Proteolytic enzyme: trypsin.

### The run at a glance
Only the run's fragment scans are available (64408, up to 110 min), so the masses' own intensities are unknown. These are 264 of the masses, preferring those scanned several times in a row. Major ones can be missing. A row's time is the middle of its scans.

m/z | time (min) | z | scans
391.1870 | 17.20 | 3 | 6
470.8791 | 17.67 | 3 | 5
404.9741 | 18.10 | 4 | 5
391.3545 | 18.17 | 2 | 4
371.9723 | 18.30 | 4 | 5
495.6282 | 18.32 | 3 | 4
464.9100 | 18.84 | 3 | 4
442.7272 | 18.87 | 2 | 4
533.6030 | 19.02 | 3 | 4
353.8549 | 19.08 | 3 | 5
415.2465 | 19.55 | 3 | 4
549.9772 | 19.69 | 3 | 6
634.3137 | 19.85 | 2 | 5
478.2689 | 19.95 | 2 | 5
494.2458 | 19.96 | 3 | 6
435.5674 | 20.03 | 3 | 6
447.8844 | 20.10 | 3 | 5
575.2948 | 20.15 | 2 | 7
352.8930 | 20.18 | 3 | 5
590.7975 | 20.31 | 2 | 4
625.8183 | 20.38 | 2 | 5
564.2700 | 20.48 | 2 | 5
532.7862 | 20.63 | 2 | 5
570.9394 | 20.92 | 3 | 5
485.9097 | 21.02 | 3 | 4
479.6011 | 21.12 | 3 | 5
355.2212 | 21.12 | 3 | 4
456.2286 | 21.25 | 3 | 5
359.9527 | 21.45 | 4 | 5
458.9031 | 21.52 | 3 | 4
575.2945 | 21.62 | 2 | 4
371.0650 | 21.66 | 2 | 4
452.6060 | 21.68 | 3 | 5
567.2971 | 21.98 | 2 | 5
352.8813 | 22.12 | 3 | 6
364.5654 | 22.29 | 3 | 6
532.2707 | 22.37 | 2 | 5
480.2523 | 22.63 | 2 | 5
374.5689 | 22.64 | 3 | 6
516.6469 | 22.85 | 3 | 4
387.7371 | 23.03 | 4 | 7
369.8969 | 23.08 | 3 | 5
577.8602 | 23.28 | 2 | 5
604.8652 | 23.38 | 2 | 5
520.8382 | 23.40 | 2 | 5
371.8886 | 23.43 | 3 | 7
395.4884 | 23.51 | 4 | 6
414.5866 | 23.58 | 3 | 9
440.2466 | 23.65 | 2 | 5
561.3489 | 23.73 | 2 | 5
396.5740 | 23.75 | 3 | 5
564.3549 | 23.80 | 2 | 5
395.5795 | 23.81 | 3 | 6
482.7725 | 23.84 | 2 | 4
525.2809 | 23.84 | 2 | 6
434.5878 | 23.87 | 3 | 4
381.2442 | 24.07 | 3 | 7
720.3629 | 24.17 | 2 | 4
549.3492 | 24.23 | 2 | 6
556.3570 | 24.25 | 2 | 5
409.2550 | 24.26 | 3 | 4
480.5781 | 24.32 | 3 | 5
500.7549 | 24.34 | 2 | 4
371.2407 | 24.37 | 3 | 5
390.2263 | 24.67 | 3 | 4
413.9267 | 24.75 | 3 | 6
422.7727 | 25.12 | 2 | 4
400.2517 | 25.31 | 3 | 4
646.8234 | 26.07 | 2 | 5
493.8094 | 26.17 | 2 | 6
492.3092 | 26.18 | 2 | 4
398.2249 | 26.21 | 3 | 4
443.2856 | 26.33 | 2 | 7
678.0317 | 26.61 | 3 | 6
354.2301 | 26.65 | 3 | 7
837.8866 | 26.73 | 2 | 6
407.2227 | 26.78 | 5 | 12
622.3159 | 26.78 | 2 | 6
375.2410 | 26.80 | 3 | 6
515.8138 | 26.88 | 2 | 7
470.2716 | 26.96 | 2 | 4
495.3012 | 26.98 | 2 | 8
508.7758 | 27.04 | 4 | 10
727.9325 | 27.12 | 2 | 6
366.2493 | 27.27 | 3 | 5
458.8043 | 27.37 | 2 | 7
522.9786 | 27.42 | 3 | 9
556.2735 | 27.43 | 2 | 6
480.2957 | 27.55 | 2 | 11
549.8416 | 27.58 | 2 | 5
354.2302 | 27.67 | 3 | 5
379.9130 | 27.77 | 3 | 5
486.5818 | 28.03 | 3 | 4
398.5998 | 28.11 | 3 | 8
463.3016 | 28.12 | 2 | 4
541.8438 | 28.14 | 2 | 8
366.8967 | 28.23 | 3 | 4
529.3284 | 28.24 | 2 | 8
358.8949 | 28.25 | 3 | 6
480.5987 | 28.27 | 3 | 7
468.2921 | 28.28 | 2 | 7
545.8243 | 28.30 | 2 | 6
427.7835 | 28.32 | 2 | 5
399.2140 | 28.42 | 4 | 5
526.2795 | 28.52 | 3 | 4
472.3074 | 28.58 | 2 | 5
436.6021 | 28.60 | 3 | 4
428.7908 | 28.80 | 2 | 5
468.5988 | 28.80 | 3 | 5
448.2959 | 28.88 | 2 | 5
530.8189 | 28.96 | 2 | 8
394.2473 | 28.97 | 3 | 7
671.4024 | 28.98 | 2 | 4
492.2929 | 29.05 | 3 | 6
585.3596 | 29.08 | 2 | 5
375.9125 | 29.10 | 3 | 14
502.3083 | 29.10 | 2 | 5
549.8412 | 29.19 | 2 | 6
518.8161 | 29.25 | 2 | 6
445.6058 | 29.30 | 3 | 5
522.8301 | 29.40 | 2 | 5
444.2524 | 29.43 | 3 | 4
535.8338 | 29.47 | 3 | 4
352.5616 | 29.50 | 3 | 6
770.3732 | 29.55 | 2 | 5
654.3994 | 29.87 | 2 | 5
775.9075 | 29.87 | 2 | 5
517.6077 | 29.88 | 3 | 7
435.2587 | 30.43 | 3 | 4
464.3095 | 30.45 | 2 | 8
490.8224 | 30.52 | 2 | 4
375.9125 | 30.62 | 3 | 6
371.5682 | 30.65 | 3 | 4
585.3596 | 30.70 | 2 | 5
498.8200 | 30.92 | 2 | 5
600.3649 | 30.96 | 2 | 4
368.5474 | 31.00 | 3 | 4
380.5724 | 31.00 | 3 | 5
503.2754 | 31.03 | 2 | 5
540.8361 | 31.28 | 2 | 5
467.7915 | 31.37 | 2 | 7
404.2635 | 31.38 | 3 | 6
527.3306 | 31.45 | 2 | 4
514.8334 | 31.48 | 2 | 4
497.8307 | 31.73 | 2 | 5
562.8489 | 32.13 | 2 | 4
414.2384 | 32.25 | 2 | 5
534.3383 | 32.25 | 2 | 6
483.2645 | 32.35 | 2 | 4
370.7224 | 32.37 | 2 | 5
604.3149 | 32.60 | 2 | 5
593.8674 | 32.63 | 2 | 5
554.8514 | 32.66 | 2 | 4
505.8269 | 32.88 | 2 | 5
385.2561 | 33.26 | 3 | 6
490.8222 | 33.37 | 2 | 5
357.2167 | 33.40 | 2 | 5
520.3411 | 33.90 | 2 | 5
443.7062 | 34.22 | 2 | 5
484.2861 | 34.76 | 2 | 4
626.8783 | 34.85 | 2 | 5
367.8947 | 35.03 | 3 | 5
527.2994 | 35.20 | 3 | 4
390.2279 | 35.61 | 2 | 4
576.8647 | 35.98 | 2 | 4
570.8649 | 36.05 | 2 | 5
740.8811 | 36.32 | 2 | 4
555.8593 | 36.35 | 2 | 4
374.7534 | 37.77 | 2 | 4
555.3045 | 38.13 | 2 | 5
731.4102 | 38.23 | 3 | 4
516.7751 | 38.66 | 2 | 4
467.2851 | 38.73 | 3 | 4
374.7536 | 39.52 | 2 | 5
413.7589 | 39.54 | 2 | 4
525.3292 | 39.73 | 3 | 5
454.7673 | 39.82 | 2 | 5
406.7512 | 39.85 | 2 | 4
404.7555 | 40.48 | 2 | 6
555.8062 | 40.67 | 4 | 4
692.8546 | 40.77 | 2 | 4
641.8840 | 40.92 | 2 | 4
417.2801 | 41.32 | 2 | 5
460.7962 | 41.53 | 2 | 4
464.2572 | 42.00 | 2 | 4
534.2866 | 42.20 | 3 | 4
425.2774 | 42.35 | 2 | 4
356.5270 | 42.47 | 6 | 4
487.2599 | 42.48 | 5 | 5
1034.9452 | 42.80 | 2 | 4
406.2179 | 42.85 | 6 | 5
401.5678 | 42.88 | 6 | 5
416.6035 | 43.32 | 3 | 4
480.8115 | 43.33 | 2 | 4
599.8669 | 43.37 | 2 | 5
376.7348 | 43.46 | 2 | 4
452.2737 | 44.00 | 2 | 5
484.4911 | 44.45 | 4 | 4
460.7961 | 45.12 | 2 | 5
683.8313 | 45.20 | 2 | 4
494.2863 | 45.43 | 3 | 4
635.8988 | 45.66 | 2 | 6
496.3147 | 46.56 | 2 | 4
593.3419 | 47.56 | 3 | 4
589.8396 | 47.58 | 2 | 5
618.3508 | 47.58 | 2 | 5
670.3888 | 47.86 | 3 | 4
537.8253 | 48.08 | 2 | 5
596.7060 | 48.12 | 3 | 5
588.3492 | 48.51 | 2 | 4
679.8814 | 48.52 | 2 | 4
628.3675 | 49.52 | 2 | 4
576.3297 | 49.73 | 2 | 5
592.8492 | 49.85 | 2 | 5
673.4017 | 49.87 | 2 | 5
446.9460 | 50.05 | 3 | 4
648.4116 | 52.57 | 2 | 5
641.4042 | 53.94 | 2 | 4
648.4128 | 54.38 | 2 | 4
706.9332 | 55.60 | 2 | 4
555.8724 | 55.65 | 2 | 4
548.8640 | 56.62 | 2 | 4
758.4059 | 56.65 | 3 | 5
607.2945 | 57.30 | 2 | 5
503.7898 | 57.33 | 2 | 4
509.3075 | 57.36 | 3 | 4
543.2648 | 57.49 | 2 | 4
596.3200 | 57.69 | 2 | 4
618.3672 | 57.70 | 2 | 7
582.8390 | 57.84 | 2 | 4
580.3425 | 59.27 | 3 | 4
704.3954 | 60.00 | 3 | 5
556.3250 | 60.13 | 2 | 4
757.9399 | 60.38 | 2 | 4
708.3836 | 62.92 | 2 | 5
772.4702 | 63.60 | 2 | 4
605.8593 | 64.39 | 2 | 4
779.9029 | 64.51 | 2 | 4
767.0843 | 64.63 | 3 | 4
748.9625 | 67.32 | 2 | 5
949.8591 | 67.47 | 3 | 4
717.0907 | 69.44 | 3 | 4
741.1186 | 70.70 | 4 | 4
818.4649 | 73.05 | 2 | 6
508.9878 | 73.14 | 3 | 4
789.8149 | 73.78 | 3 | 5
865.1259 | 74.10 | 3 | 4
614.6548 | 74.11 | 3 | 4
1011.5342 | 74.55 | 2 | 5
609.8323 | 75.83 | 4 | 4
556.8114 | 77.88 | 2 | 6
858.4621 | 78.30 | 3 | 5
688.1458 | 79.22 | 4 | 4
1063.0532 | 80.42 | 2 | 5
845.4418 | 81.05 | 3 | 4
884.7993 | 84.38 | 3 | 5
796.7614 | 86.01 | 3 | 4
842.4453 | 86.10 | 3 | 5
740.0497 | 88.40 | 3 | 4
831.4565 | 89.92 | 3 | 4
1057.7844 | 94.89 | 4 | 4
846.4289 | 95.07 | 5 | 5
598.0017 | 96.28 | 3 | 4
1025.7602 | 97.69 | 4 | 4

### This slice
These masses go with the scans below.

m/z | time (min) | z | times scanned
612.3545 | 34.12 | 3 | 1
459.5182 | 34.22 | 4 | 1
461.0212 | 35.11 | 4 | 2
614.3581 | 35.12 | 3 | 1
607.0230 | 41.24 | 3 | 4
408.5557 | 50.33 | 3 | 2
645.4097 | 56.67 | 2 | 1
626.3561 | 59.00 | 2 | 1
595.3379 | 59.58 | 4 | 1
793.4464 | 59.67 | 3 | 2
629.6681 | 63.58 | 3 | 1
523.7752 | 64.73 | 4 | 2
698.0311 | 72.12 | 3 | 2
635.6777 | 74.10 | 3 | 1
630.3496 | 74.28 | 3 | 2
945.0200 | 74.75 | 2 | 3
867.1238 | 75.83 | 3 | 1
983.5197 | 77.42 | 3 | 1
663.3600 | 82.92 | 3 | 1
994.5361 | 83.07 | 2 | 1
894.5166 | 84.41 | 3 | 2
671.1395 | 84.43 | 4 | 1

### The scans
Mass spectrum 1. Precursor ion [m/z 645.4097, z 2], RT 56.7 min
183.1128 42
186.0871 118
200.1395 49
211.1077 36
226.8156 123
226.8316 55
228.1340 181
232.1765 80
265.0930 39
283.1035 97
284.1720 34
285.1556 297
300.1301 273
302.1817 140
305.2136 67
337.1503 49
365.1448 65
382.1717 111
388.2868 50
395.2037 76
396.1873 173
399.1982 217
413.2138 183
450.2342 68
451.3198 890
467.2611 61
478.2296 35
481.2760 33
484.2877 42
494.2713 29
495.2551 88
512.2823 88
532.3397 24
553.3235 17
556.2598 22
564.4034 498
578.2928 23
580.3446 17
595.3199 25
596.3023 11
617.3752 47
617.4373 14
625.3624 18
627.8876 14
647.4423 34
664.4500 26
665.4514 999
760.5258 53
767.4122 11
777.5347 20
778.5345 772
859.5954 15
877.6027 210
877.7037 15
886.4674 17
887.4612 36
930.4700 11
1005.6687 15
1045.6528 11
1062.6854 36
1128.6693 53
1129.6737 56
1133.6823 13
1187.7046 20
Interpretation: INGQVITIK[TMTpro]
Chance of being right: 0.99
Peak annotations: 665.45 y3, 451.32 y1, 778.53 y4, 564.40 y2, 285.16 b3, 300.13 int NGQ, 399.20 int NGQV, 877.60 y5, 413.21 b4, 228.13 b2, 396.19 b4-NH3, 186.09 int GQ, 512.28 b5, 495.26 b5-NH3, 395.20 b4-H2O, 305.21 intact tag, 760.53 y4-H2O, 200.14 a2, 484.29 a5, 211.11 b2-NH3, 1062.69 y7, 647.44 y3-H2O, 494.27 b5-H2O, 625.36 b6, 859.60 y5-H2O, 1005.67 y6, 1045.65 y7-NH3

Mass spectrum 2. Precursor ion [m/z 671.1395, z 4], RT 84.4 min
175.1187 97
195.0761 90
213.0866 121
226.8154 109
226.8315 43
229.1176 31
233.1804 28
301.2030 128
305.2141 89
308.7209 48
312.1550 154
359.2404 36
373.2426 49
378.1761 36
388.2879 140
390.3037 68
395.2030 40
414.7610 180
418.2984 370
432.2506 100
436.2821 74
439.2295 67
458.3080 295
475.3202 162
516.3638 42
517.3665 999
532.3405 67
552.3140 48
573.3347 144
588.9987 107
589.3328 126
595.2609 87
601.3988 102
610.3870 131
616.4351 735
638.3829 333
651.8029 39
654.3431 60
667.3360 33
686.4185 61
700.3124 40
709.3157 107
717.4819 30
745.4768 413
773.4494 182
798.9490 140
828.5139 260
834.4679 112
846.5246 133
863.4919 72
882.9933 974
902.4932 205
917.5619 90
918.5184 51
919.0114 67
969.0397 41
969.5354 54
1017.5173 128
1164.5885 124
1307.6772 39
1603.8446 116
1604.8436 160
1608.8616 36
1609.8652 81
Interpretation: [TMTpro]-LVVETAPAK[TMTpro]FDESIDVALR
Chance of being right: 0.99
Peak annotations: 517.37 b2, 882.99 y13^2, 616.44 b3, 745.48 b4, 418.30 b1, 458.31 y4, 828.51 b5-H2O, 902.49 y8, 773.45 y7, 573.33 y5, 798.95 y11^2, 846.52 b5, 1017.52 y9, 589.33 y13^3 isotope, 1164.59 y10, 834.47 y12^2, 589.00 y13^3, 601.40 int PAK[TMTpro], 175.12 y1, 917.56 b6, 305.21 intact tag, 863.49 int PAK[TMTpro]FD, 390.30 a1, 686.42 y6, 969.54 y15^2 isotope, 918.52 y14^2, 969.04 y15^2, 359.24 y3, 229.12 int VE, 717.48 a4

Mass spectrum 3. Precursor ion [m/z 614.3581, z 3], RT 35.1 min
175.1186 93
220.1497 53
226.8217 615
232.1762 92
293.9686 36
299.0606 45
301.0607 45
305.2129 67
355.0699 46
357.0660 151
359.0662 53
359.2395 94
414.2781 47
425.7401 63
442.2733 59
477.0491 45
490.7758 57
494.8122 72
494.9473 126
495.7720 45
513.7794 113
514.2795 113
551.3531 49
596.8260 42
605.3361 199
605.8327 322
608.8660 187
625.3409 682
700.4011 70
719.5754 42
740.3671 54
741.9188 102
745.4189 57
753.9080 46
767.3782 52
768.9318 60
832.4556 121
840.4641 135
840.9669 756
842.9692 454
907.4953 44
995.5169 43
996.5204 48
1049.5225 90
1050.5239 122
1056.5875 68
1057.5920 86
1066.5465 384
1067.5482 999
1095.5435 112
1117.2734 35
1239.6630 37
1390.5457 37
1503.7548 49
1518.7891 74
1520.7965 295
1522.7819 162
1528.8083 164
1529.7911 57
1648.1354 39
Interpretation: [TMTpro]-HNK[TMTpro]LDHEIAR
Chance of being right: 0.99
Peak annotations: 625.34 y5, 608.87 b5^2, 741.92 b7^2, 359.24 y3, 175.12 y1, 494.81 b3^2, 700.40 y9^2, 305.21 intact tag, 442.27 b1, 740.37 y6, 551.35 b4^2, 414.28 a1

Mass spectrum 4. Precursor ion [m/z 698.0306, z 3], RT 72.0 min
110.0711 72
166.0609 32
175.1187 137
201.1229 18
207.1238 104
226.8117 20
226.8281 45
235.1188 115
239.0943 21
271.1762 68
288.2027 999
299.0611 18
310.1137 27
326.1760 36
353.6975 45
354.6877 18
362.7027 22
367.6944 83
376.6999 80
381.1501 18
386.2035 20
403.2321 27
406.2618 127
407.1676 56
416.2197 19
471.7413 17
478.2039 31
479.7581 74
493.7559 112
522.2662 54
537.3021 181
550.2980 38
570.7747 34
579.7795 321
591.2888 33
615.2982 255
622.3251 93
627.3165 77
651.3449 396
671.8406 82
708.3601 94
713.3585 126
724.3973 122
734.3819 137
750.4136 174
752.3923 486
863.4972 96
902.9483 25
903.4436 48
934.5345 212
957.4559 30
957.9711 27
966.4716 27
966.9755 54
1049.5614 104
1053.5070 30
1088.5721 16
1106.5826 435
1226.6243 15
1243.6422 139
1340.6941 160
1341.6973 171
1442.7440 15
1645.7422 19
Interpretation: [TMTpro]-TMNTPHGDAITVFDLR
Chance of being right: 0.99
Peak annotations: 288.20 y2, 752.39 b4, 1106.58 y10, 651.34 b3, 579.78 b8^2, 615.30 b9^2, 934.53 y8, 537.30 b2, 750.41 y6, 1341.70 y12 isotope, 1340.69 y12, 1243.64 y11, 175.12 y1, 734.38 b4-H2O, 406.26 b1, 713.36 b11-H2O^2, 724.40 a4, 235.12 int PH, 493.76 b6^2, 1049.56 y9, 207.12 int PH-CO, 863.50 y7, 622.33 y11^2, 671.84 b10^2, 110.07 immonium H, 271.18 y2-NH3, 407.17 int PHGD, 522.27 b7^2, 903.44 b14^2 isotope, 550.30 y4, 570.77 b8-H2O^2, 591.29 int PHGDAI, 478.20 int PHGDA, 403.23 y3, 310.11 int HGD, 902.95 b14^2, 386.20 y3-NH3, 201.12 int TV, 381.15 int HGDA, 1088.57 y10-H2O, 1226.62 y11-NH3

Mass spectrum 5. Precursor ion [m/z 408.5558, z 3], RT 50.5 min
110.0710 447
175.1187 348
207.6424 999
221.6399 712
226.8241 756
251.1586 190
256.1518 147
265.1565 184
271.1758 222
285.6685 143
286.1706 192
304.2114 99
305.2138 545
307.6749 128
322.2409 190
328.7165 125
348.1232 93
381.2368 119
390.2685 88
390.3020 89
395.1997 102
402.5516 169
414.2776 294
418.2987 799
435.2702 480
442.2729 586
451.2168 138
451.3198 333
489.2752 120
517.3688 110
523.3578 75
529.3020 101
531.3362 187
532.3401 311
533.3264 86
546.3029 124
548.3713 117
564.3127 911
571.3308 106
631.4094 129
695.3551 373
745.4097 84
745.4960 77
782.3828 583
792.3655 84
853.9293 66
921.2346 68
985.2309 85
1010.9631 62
Interpretation: [TMTpro]-HSMEFLR
Chance of being right: 0.99
Peak annotations: 564.31 y4, 221.64 b1^2, 442.27 b1, 782.38 y6, 305.21 intact tag, 435.27 y3, 110.07 immonium H, 695.36 y5, 175.12 y1, 414.28 a1, 271.18 y2-NH3, 265.16 b2^2, 402.55 precursor-H2O^3, 256.15 b2-H2O^2, 546.30 y4-H2O, 395.20 b4^2, 529.30 b2, 348.12 int SME

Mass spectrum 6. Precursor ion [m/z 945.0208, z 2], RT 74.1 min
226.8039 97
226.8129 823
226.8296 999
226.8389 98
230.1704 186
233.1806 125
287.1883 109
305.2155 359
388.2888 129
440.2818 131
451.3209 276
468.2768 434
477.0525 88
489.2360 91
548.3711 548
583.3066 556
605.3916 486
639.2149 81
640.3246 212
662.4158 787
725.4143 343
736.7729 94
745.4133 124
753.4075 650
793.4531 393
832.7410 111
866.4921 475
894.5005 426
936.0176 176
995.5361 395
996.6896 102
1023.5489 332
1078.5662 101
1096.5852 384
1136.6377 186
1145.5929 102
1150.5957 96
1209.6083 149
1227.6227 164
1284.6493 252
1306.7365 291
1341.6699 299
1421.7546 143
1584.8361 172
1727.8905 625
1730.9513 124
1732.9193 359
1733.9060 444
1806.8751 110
Interpretation: [TMTpro]-YDGLIETMGGPK[TMTpro]
Chance of being right: 0.99
Peak annotations: 662.42 y4, 753.41 b4, 583.31 b2, 548.37 y2, 605.39 y3, 866.49 b5, 468.28 b1, 894.50 y6, 995.54 b6, 793.45 y5, 1096.59 b7, 305.22 intact tag, 725.41 a4, 1023.55 y7, 1341.67 b10, 1306.74 y10, 451.32 y1, 1284.65 b9, 640.32 b3, 1136.64 y8, 936.02 precursor-H2O^2, 1227.62 b8, 1209.61 b8-H2O, 1421.75 y11, 440.28 a1, 1078.57 b7-H2O

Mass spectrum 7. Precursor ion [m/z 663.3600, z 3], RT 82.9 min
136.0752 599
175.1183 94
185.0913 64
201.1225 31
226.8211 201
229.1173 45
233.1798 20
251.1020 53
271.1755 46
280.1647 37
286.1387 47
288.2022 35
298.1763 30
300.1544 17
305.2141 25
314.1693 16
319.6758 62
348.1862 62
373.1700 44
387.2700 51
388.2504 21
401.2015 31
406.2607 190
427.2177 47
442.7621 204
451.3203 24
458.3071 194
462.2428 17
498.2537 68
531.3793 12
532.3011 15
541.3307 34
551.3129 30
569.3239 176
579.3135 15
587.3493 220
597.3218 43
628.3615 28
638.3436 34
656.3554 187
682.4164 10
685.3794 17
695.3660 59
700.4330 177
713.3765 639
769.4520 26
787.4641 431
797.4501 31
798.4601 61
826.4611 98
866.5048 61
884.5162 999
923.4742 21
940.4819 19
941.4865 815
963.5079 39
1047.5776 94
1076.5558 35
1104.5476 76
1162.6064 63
Interpretation: [TMTpro]-TYSGLDYPSLEAVIR
Chance of being right: 0.99
Peak annotations: 884.52 y8, 941.49 b6, 713.38 b4, 136.08 immonium Y, 787.46 y7, 587.35 y5, 442.76 y8^2, 458.31 y4, 406.26 b1, 656.36 b3, 700.43 y6, 569.32 b2, 826.46 b5, 175.12 y1, 1047.58 y9, 1104.55 b7, 498.25 int PSLEA, 185.09 int PS, 1162.61 y10, 866.50 y8-H2O, 798.46 a5, 695.37 b4-H2O, 251.10 int YS, 387.27 y3, 286.14 int GLD, 427.22 int PSLE, 271.18 y2-NH3, 229.12 int LD, 373.17 int SGLD, 597.32 int PSLEAV, 280.16 int PSL-H2O, 1076.56 a7, 288.20 y2, 541.33 a2, 638.34 y11^2, 401.20 int SLEA, 201.12 int SL, 298.18 int PSL, 551.31 b2-H2O, 628.36 a3, 769.45 y7-H2O, 305.21 intact tag, 923.47 b6-H2O, 685.38 a4, 300.15 int EAV, 314.17 int LEA, 682.42 y6-H2O

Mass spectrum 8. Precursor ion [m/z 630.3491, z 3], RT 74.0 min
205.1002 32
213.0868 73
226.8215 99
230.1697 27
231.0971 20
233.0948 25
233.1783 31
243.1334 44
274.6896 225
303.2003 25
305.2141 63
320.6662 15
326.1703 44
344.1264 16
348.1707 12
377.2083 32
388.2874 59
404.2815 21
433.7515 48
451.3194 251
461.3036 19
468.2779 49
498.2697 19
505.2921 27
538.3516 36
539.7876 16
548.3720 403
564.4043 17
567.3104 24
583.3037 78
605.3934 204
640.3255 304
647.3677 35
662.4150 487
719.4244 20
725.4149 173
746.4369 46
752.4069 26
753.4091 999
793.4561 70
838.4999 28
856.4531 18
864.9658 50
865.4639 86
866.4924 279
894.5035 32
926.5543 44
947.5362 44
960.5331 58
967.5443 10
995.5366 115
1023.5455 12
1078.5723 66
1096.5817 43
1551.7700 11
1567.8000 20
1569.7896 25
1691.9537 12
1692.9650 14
Same neutral mass as scan 6, at another charge and at about the same time. Recurring here: scan 6's b7, y1, y2, y3, y4, y5, y6 and y7.
Interpretation: [TMTpro]-YDGLIETMGGPK[TMTpro]
Chance of being right: 0.99
Peak annotations: 753.41 b4, 662.42 y4, 548.37 y2, 640.33 b3, 866.49 b5, 451.32 y1, 274.69 y2^2, 605.39 y3, 725.41 a4, 995.54 b6, 583.30 b2, 213.09 int ET-H2O, 793.46 y5, 1078.57 b7-H2O, 305.21 intact tag, 468.28 b1, 243.13 int IE, 1096.58 b7, 205.10 int TM-CO, 894.50 y6, 838.50 a5, 233.09 int TM, 303.20 y3^2, 231.10 int ET, 1023.55 y7, 967.54 a6

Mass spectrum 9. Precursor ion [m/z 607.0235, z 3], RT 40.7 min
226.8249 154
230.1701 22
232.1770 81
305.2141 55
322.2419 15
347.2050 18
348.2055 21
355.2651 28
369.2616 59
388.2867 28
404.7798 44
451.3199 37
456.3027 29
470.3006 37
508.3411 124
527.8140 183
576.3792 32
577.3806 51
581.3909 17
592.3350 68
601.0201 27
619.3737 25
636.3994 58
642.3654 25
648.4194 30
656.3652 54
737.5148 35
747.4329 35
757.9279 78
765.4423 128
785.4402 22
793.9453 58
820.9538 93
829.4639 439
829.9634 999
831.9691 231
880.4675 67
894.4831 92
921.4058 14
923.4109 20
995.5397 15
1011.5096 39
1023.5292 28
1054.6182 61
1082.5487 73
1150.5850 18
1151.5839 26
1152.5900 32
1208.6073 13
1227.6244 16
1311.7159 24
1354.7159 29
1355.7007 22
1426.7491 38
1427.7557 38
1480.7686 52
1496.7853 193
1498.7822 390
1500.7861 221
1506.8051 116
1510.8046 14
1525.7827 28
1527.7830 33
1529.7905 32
Interpretation: [TMTpro]-K[TMTpro]AMDEQGK[TMTpro]
Chance of being right: 0.99
Peak annotations: 527.81 b4^2, 765.44 y4, 508.34 y2, 1082.55 y7, 592.34 b5^2, 880.47 y5, 1054.62 b4, 369.26 b1^2, 636.40 y3, 305.21 intact tag, 656.37 b6^2, 404.78 b2^2, 1011.51 y6, 470.30 b3^2, 451.32 y1, 737.51 b1, 747.43 y4-H2O, 601.02 precursor-H2O^3, 619.37 y3-NH3, 1311.72 b6

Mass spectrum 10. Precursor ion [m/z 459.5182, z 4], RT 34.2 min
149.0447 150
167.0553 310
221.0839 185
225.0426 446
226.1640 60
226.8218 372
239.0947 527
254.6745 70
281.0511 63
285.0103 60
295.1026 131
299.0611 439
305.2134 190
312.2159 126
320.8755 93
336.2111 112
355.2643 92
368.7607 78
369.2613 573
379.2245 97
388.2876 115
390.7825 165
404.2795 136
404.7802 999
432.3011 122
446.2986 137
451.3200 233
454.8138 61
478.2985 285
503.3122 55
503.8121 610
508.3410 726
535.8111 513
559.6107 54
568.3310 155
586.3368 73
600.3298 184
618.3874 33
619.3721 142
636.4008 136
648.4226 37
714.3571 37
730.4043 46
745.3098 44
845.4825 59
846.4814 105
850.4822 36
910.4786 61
Compared with scan 9, the neutral mass is about 16.00 Da heavier. Recurring here: that scan's b1^2, b2^2, y1, y2 and y3. Shifted by that mass, divided by the ion's charge: scan 9's b3^2 to 478.30, b4^2 to 535.81, b5^2 to 600.33.
Interpretation: [TMTpro]-K[TMTpro]AM[Oxidation]DEQGK[TMTpro]
Chance of being right: 0.99
Peak annotations: 404.78 b2^2, 508.34 y2, 369.26 b1^2, 535.81 b4^2, 478.30 b3^2, 451.32 y1, 305.21 intact tag, 600.33 b5^2, 619.37 y3-NH3, 636.40 y3, 254.67 y2^2, 226.16 y1^2, 618.39 y3-H2O

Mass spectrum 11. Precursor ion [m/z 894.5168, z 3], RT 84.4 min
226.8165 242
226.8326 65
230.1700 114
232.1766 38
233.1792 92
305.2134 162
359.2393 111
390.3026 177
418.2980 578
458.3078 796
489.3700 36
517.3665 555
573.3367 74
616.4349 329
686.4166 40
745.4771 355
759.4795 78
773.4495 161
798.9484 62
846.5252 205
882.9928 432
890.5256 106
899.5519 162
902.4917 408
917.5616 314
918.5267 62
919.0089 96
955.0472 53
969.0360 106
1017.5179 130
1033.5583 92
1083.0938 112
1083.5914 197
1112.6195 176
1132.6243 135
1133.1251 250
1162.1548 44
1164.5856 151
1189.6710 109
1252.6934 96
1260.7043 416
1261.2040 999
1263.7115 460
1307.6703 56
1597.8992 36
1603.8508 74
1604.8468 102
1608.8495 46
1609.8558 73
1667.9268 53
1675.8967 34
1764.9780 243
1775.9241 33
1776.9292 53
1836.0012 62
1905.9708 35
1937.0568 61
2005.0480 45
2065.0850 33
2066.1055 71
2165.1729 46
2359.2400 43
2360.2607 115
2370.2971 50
The same neutral mass as scan 2, at another charge and at about the same time. Recurring here: that scan's y6, y7, y8, y9, y10, y11^2, y13^2 and y15^2.
Interpretation: [TMTpro]-LVVETAPAK[TMTpro]FDESIDVALR
Chance of being right: 0.99
Peak annotations: 458.31 y4, 418.30 b1, 517.37 b2, 882.99 y13^2, 902.49 y8, 745.48 b4, 616.43 b3, 917.56 b6, 1133.13 y18^2 isotope, 1764.98 y13, 846.53 b5, 1083.59 y17^2 isotope, 390.30 a1, 1112.62 b15^2, 899.55 b6-H2O, 305.21 intact tag, 773.45 y7, 1164.59 y10, 1132.62 y18^2, 1017.52 y9, 1083.09 y17^2, 359.24 y3, 890.53 b11^2, 969.04 y15^2, 1033.56 y16^2, 759.48 b9^2, 573.34 y5, 2066.11 y16, 1836.00 y14, 798.95 y11^2, 1937.06 y15, 955.05 b12^2, 1667.93 y12, 2165.17 y17, 1162.15 b16^2, 686.42 y6, 489.37 a2

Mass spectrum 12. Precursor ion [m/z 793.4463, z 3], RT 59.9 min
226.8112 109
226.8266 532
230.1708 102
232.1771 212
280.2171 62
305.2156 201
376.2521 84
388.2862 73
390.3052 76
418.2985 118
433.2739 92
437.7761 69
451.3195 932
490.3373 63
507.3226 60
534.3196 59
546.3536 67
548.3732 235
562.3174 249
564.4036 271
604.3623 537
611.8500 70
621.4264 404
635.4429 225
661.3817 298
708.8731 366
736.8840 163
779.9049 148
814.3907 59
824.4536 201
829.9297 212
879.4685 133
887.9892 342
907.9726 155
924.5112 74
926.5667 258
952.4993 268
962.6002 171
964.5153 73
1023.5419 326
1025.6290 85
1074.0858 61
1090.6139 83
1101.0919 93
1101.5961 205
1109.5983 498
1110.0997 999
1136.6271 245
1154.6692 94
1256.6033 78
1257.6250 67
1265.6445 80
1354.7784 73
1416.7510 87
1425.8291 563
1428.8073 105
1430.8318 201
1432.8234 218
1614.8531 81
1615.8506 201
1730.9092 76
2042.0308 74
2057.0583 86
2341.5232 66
Interpretation: [TMTpro]-LADLRGQNEDQNVGIK[TMTpro]
Chance of being right: 0.90
Peak annotations: 451.32 y1, 604.36 b3, 621.43 y3, 708.87 b10^2, 887.99 y13^2, 564.40 y2, 829.93 b12^2, 305.22 intact tag, 962.60 y6, 907.97 b14^2, 879.47 b13^2, 418.30 b1, 1154.67 b8-H2O, 1416.75 b10, 390.31 a1, 964.52 b15^2
Likely interfering peptide: [TMTpro]-GAEVYQAIK[TMTpro], 2+, precursor 793.97. Ions: 433.27 b2, 562.32 b3, 635.44 y3, 661.38 b4, 824.45 b5, 926.57 y5, 1023.54 b7, 1025.63 y6, 1136.63 b8

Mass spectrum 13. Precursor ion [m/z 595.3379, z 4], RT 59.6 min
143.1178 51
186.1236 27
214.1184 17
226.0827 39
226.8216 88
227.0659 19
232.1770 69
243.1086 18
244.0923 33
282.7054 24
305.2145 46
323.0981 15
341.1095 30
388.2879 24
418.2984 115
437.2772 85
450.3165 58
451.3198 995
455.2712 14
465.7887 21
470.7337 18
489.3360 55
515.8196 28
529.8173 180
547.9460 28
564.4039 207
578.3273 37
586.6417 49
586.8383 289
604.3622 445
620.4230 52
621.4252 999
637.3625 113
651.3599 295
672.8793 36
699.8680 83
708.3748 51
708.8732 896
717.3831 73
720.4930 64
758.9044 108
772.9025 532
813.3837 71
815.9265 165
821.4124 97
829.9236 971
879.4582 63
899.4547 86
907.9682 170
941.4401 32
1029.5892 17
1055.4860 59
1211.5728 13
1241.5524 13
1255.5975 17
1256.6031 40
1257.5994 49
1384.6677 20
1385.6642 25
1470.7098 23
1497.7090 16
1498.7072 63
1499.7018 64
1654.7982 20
Same neutral mass as scan 12, at another charge and at about the same time. Recurring here: that scan's b3, b10^2, b12^2, b13^2, b14^2, y1, y2 and y3.
Interpretation: [TMTpro]-LADLRGQNEDQNVGIK[TMTpro]
Chance of being right: 0.99
Peak annotations: 621.43 y3, 451.32 y1, 829.92 b12^2, 708.87 b10^2, 772.90 b11^2, 604.36 b3, 651.36 b9^2, 586.84 b8^2, 564.40 y2, 529.82 b7^2, 907.97 b14^2, 418.30 b1, 821.41 b12-NH3^2, 899.45 b14-NH3^2, 437.28 b5^2, 699.87 b10-H2O^2, 720.49 y4, 879.46 b13^2, 489.34 b2, 305.21 intact tag, 226.08 int NE-H2O, 578.33 b8-NH3^2, 244.09 int NE, 186.12 int NV-CO, 282.71 y2^2, 465.79 b6^2, 243.11 int QN, 214.12 int NV, 455.27 int LRGQ

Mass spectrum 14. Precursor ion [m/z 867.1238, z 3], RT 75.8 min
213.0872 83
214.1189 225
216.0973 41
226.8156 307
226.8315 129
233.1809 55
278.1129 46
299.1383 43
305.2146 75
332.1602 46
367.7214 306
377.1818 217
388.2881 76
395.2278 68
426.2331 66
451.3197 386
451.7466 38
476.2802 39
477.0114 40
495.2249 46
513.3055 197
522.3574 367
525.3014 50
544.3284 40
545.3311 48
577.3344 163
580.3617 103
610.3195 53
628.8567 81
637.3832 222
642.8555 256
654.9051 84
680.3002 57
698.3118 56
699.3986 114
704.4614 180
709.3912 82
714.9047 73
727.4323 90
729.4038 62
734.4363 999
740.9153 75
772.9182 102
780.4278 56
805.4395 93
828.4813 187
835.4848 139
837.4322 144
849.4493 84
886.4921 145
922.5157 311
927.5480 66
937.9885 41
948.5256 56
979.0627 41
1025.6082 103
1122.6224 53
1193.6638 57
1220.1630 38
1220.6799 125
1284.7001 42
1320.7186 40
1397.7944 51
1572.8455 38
Interpretation: VNYYGTPSPLSQVASISTPDAK[TMTpro]
Chance of being right: 0.99
Peak annotations: 734.44 y4, 451.32 y1, 522.36 y2, 922.52 y6, 367.72 y4^2, 214.12 b2, 637.38 y3, 377.18 b3, 835.48 y5, 213.09 int PD, 305.21 intact tag, 395.23 int PSPL, 426.23 int PLSQ, 680.30 b6-H2O, 1193.66 y9, 698.31 b6, 610.32 int PSPLSQ, 1122.62 y8, 525.30 int PLSQV, 278.11 int NY, 216.10 int SQ

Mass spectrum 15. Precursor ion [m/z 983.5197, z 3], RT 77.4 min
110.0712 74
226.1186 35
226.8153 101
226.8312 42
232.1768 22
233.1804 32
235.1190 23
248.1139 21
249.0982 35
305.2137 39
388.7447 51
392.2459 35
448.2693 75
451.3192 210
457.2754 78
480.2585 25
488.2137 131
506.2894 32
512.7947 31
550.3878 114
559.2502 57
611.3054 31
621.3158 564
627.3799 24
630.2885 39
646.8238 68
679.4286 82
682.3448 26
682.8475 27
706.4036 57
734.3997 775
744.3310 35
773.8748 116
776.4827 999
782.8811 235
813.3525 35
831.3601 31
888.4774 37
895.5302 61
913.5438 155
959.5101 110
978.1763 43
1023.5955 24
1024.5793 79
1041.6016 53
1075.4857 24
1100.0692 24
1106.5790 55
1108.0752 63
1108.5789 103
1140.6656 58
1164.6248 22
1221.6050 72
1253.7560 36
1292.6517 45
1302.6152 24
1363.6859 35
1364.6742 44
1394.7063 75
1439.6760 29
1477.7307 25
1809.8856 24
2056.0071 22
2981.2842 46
Interpretation: [TMTpro]-SNDIPGAFDAANSMLVQHPEVK[TMTpro]
Chance of being right: 0.99
Peak annotations: 776.48 y4, 734.40 b4, 621.32 b3, 451.32 y1, 913.54 y5, 488.21 int PGAFD, 550.39 y2, 959.51 b7, 1108.58 y18^2 isotope, 679.43 y3, 1024.58 y6-NH3, 457.28 y5^2, 448.27 y5-H2O^2, 110.07 immonium H, 1221.61 b9, 1108.08 y18^2, 895.53 y5-H2O, 1140.67 y7, 706.40 a4, 559.25 int PGAFDA, 1106.58 b8, 1041.60 y6, 388.74 y4^2, 1292.65 b10, 305.21 intact tag, 888.48 b6, 1253.76 y8, 1363.69 b11, 392.25 b1, 226.12 int PGA, 506.29 b2, 512.79 y6-NH3^2, 1477.73 b12, 627.38 y8^2, 1023.60 y6-H2O, 235.12 int HP, 1164.62 y19^2

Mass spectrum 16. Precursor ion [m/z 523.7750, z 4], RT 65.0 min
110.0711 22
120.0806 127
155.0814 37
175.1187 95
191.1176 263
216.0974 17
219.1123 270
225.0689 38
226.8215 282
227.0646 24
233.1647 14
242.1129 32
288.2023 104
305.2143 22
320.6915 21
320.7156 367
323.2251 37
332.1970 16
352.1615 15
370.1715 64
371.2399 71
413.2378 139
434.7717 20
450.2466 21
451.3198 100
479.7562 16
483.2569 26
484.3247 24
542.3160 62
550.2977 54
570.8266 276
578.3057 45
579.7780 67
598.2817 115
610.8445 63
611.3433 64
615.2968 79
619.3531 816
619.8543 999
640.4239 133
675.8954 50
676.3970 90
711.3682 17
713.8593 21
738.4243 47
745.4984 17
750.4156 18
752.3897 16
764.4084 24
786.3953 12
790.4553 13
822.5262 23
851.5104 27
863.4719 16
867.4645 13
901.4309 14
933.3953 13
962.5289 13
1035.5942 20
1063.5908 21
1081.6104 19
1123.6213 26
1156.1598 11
Same neutral mass as scan 4, at another charge, but 7 min earlier. Shared peaks include scan 4's b4, b8^2, b9^2, y1, y2, y4 and y6.
Interpretation: [TMTpro]-TMNTPHGDAITVFDLR
Chance of being right: 0.90
Peak annotations: 120.08 immonium F, 288.20 y2, 175.12 y1, 615.30 b9^2, 579.78 b8^2, 550.30 y4, 305.21 intact tag, 110.07 immonium H, 750.42 y6, 752.39 b4

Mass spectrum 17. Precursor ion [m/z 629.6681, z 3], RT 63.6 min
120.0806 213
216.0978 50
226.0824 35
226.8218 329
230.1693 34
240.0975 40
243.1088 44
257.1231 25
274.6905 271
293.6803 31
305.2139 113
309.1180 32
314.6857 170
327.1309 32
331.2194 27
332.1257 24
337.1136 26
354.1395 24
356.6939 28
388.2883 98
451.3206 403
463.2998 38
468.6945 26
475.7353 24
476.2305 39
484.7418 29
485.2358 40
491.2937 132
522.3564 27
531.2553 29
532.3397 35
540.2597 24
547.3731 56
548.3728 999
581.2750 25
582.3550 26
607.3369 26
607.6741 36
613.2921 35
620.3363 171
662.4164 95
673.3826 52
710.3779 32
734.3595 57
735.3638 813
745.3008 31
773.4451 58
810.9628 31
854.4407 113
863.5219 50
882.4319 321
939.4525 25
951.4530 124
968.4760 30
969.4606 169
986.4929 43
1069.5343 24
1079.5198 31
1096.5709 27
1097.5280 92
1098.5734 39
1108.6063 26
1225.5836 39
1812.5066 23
Interpretation: [TMTpro]-WEDFSQQNPK[TMTpro]
Chance of being right: 0.99
Peak annotations: 548.37 y2, 735.36 b3, 451.32 y1, 882.43 b4, 274.69 y2^2, 120.08 immonium F, 620.34 b2, 969.46 b5, 491.29 b1, 951.45 b5-H2O, 854.44 a4, 305.21 intact tag, 662.42 y3, 1097.53 b6, 773.45 y4-NH3, 216.10 int SQ, 243.11 int QN, 1225.58 b7, 463.30 a1, 1079.52 b6-H2O, 257.12 int QQ, 1069.53 a6

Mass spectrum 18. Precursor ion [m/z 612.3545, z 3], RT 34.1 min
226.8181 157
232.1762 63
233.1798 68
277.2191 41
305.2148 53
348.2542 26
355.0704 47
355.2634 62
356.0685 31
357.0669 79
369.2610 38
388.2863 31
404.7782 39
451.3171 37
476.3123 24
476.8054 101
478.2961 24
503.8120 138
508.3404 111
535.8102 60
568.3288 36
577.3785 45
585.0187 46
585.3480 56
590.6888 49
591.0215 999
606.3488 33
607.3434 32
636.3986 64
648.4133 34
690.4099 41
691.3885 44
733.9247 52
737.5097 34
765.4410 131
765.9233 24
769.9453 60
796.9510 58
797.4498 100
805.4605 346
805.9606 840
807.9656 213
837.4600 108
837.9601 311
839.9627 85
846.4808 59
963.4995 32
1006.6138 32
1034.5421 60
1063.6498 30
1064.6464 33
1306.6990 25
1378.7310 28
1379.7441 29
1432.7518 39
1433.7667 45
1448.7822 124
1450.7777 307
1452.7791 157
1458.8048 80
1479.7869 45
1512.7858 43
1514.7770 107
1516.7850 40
The same neutral mass as scan 10, in a different charge state and at about the same time. Recurring here: scan 10's b1^2, b2^2, b3^2, b4^2, y1, y2 and y3.
Interpretation: [TMTpro]-K[TMTpro]AM[Oxidation]DEQGK[TMTpro]
Chance of being right: 0.90
Peak annotations: 591.02 precursor-CH4SO^3, 765.44 y4, 508.34 y2, 636.40 y3, 535.81 b4^2, 1034.54 y7-CH4SO, 305.21 intact tag, 404.78 b2^2, 369.26 b1^2, 451.32 y1, 737.51 b1, 606.35 precursor-H2O^3, 963.50 y6-CH4SO, 1006.61 b4-CH4SO, 478.30 b3^2

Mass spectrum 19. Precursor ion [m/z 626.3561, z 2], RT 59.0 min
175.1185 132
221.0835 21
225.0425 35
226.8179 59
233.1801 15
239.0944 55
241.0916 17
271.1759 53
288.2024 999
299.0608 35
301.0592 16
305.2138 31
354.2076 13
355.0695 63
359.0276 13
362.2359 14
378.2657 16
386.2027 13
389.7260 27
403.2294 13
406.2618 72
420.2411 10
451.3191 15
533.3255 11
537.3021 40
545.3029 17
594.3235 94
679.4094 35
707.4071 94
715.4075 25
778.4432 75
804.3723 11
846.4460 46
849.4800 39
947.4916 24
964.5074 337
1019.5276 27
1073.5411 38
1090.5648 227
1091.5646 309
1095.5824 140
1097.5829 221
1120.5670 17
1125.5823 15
Interpretation: [TMTpro]-TMGIAADIR
Chance of being right: 0.99
Peak annotations: 288.20 y2, 964.51 b7, 175.12 y1, 594.32 b3, 707.41 b4, 778.44 b5, 406.26 b1, 271.18 y2-NH3, 846.45 y8, 537.30 b2, 849.48 b6, 679.41 a4, 305.21 intact tag, 715.41 y7, 545.30 y5, 378.27 a1, 403.23 y3, 386.20 y3-NH3

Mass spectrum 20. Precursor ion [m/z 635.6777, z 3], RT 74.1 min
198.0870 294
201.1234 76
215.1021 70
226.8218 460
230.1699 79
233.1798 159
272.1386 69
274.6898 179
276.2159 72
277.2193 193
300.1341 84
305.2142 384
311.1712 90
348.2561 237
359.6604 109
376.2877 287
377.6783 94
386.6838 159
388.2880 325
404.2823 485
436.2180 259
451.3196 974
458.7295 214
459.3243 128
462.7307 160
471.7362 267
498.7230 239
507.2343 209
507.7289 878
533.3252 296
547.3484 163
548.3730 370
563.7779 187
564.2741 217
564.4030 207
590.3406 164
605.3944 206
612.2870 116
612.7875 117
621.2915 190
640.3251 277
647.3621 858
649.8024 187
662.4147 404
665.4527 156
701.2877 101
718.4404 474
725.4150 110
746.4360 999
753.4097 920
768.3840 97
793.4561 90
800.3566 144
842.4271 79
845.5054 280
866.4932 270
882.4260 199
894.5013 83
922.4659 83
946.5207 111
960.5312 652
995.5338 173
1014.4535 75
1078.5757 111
Relative to scan 6, the neutral mass is about 15.98 Da heavier. Recurring here: scan 6's b3, b4, b5, b6, y1, y2, y3 and y4.
Interpretation: [TMTpro]-YDGLIETM[Oxidation]GGPK[TMTpro]
Chance of being right: 0.99
Peak annotations: 451.32 y1, 753.41 b4, 662.41 y4, 305.21 intact tag, 548.37 y2, 640.33 b3, 866.49 b5, 605.39 y3, 274.69 y2^2, 995.53 b6, 1078.58 b7-H2O, 725.42 a4

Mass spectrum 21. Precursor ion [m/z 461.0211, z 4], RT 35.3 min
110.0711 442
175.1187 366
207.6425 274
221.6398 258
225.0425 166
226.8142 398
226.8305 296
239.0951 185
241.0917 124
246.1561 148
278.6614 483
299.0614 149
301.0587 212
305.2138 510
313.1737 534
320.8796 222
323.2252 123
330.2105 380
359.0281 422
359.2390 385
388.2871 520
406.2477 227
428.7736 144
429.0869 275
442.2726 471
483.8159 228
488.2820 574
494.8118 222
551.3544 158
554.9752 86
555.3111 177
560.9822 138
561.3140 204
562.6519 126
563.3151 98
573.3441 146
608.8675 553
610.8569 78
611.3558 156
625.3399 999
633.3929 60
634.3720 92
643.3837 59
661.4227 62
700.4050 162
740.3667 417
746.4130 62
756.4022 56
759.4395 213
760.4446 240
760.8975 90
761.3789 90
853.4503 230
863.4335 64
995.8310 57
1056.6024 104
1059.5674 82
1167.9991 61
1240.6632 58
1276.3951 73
The same neutral mass as scan 3, at another charge and at about the same time. Recurring here: that scan's b3^2, b4^2, b5^2, y1, y3, y5, y6 and y9^2.
Interpretation: [TMTpro]-HNK[TMTpro]LDHEIAR
Chance of being right: 0.99
Peak annotations: 625.34 y5, 488.28 y4, 608.87 b5^2, 313.17 y5^2, 305.21 intact tag, 278.66 b2^2, 442.27 b1, 110.07 immonium H, 740.37 y6, 359.24 y3, 330.21 b3^3, 175.12 y1, 221.64 b1^2, 853.45 y7, 406.25 b5^3, 494.81 b3^2, 700.41 y9^2, 551.35 b4^2, 246.16 y2, 634.37 y8-H2O^2, 661.42 int K[TMTpro]LD, 643.38 y8^2

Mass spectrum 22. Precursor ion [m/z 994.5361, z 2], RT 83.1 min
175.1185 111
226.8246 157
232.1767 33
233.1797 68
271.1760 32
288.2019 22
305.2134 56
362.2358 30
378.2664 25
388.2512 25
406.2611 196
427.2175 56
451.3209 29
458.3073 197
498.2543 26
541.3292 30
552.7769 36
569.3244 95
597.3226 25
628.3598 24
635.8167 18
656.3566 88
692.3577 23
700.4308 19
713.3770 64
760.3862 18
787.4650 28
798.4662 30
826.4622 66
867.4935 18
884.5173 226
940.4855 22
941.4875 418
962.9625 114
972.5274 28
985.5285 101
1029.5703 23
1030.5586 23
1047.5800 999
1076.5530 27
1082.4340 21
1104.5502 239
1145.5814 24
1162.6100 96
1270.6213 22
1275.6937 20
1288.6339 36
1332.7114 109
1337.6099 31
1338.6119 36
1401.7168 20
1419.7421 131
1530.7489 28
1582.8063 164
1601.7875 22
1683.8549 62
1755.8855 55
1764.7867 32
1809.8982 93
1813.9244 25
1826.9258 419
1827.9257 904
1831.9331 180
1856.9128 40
The same neutral mass as scan 7, at another charge and at about the same time. The peaks in common include scan 7's y1, y2, y4, y6, y7, y8, y9 and y10.
Interpretation: [TMTpro]-TYSGLDYPSLEAVIR
Chance of being right: 0.99
Peak annotations: 1047.58 y9, 941.49 b6, 1104.55 b7, 884.52 y8, 458.31 y4, 406.26 b1, 1582.81 y14, 1419.74 y13, 175.12 y1, 1332.71 y12, 985.53 precursor-H2O^2, 1162.61 y10, 569.32 b2, 656.36 b3, 826.46 b5, 713.38 b4, 427.22 int PSLE, 305.21 intact tag, 1288.63 b9, 271.18 y2-NH3, 541.33 a2, 798.47 a5, 1530.75 b11, 787.47 y7, 1076.55 a7, 498.25 int PSLEA, 378.27 a1, 597.32 int PSLEAV, 1145.58 y10-NH3, 628.36 a3, 1029.57 y9-H2O, 1030.56 y9-NH3, 1270.62 b9-H2O, 288.20 y2, 1601.79 b12, 1401.72 b10, 1275.69 y11, 700.43 y6, 867.49 y8-NH3

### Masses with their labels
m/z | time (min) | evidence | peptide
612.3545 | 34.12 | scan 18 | [TMTpro]-K[TMTpro]AM[Oxidation]DEQGK[TMTpro]
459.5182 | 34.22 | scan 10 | [TMTpro]-K[TMTpro]AM[Oxidation]DEQGK[TMTpro]
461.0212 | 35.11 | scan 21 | [TMTpro]-HNK[TMTpro]LDHEIAR
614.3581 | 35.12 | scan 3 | [TMTpro]-HNK[TMTpro]LDHEIAR
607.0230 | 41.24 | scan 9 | [TMTpro]-K[TMTpro]AMDEQGK[TMTpro]
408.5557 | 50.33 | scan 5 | [TMTpro]-HSMEFLR
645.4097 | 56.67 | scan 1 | INGQVITIK[TMTpro]
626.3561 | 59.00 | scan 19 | [TMTpro]-TMGIAADIR
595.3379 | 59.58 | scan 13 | [TMTpro]-LADLRGQNEDQNVGIK[TMTpro]
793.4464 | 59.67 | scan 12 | [TMTpro]-LADLRGQNEDQNVGIK[TMTpro]
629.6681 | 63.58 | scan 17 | [TMTpro]-WEDFSQQNPK[TMTpro]
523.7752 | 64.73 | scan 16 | [TMTpro]-TMNTPHGDAITVFDLR
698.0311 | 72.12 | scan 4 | [TMTpro]-TMNTPHGDAITVFDLR
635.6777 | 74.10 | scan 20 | [TMTpro]-YDGLIETM[Oxidation]GGPK[TMTpro]
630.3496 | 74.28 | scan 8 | [TMTpro]-YDGLIETMGGPK[TMTpro]
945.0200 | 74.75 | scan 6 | [TMTpro]-YDGLIETMGGPK[TMTpro]
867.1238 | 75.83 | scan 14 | VNYYGTPSPLSQVASISTPDAK[TMTpro]
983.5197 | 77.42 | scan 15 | [TMTpro]-SNDIPGAFDAANSMLVQHPEVK[TMTpro]
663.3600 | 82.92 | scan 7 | [TMTpro]-TYSGLDYPSLEAVIR
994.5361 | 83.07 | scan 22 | [TMTpro]-TYSGLDYPSLEAVIR
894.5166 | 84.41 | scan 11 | [TMTpro]-LVVETAPAK[TMTpro]FDESIDVALR
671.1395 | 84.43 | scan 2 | [TMTpro]-LVVETAPAK[TMTpro]FDESIDVALR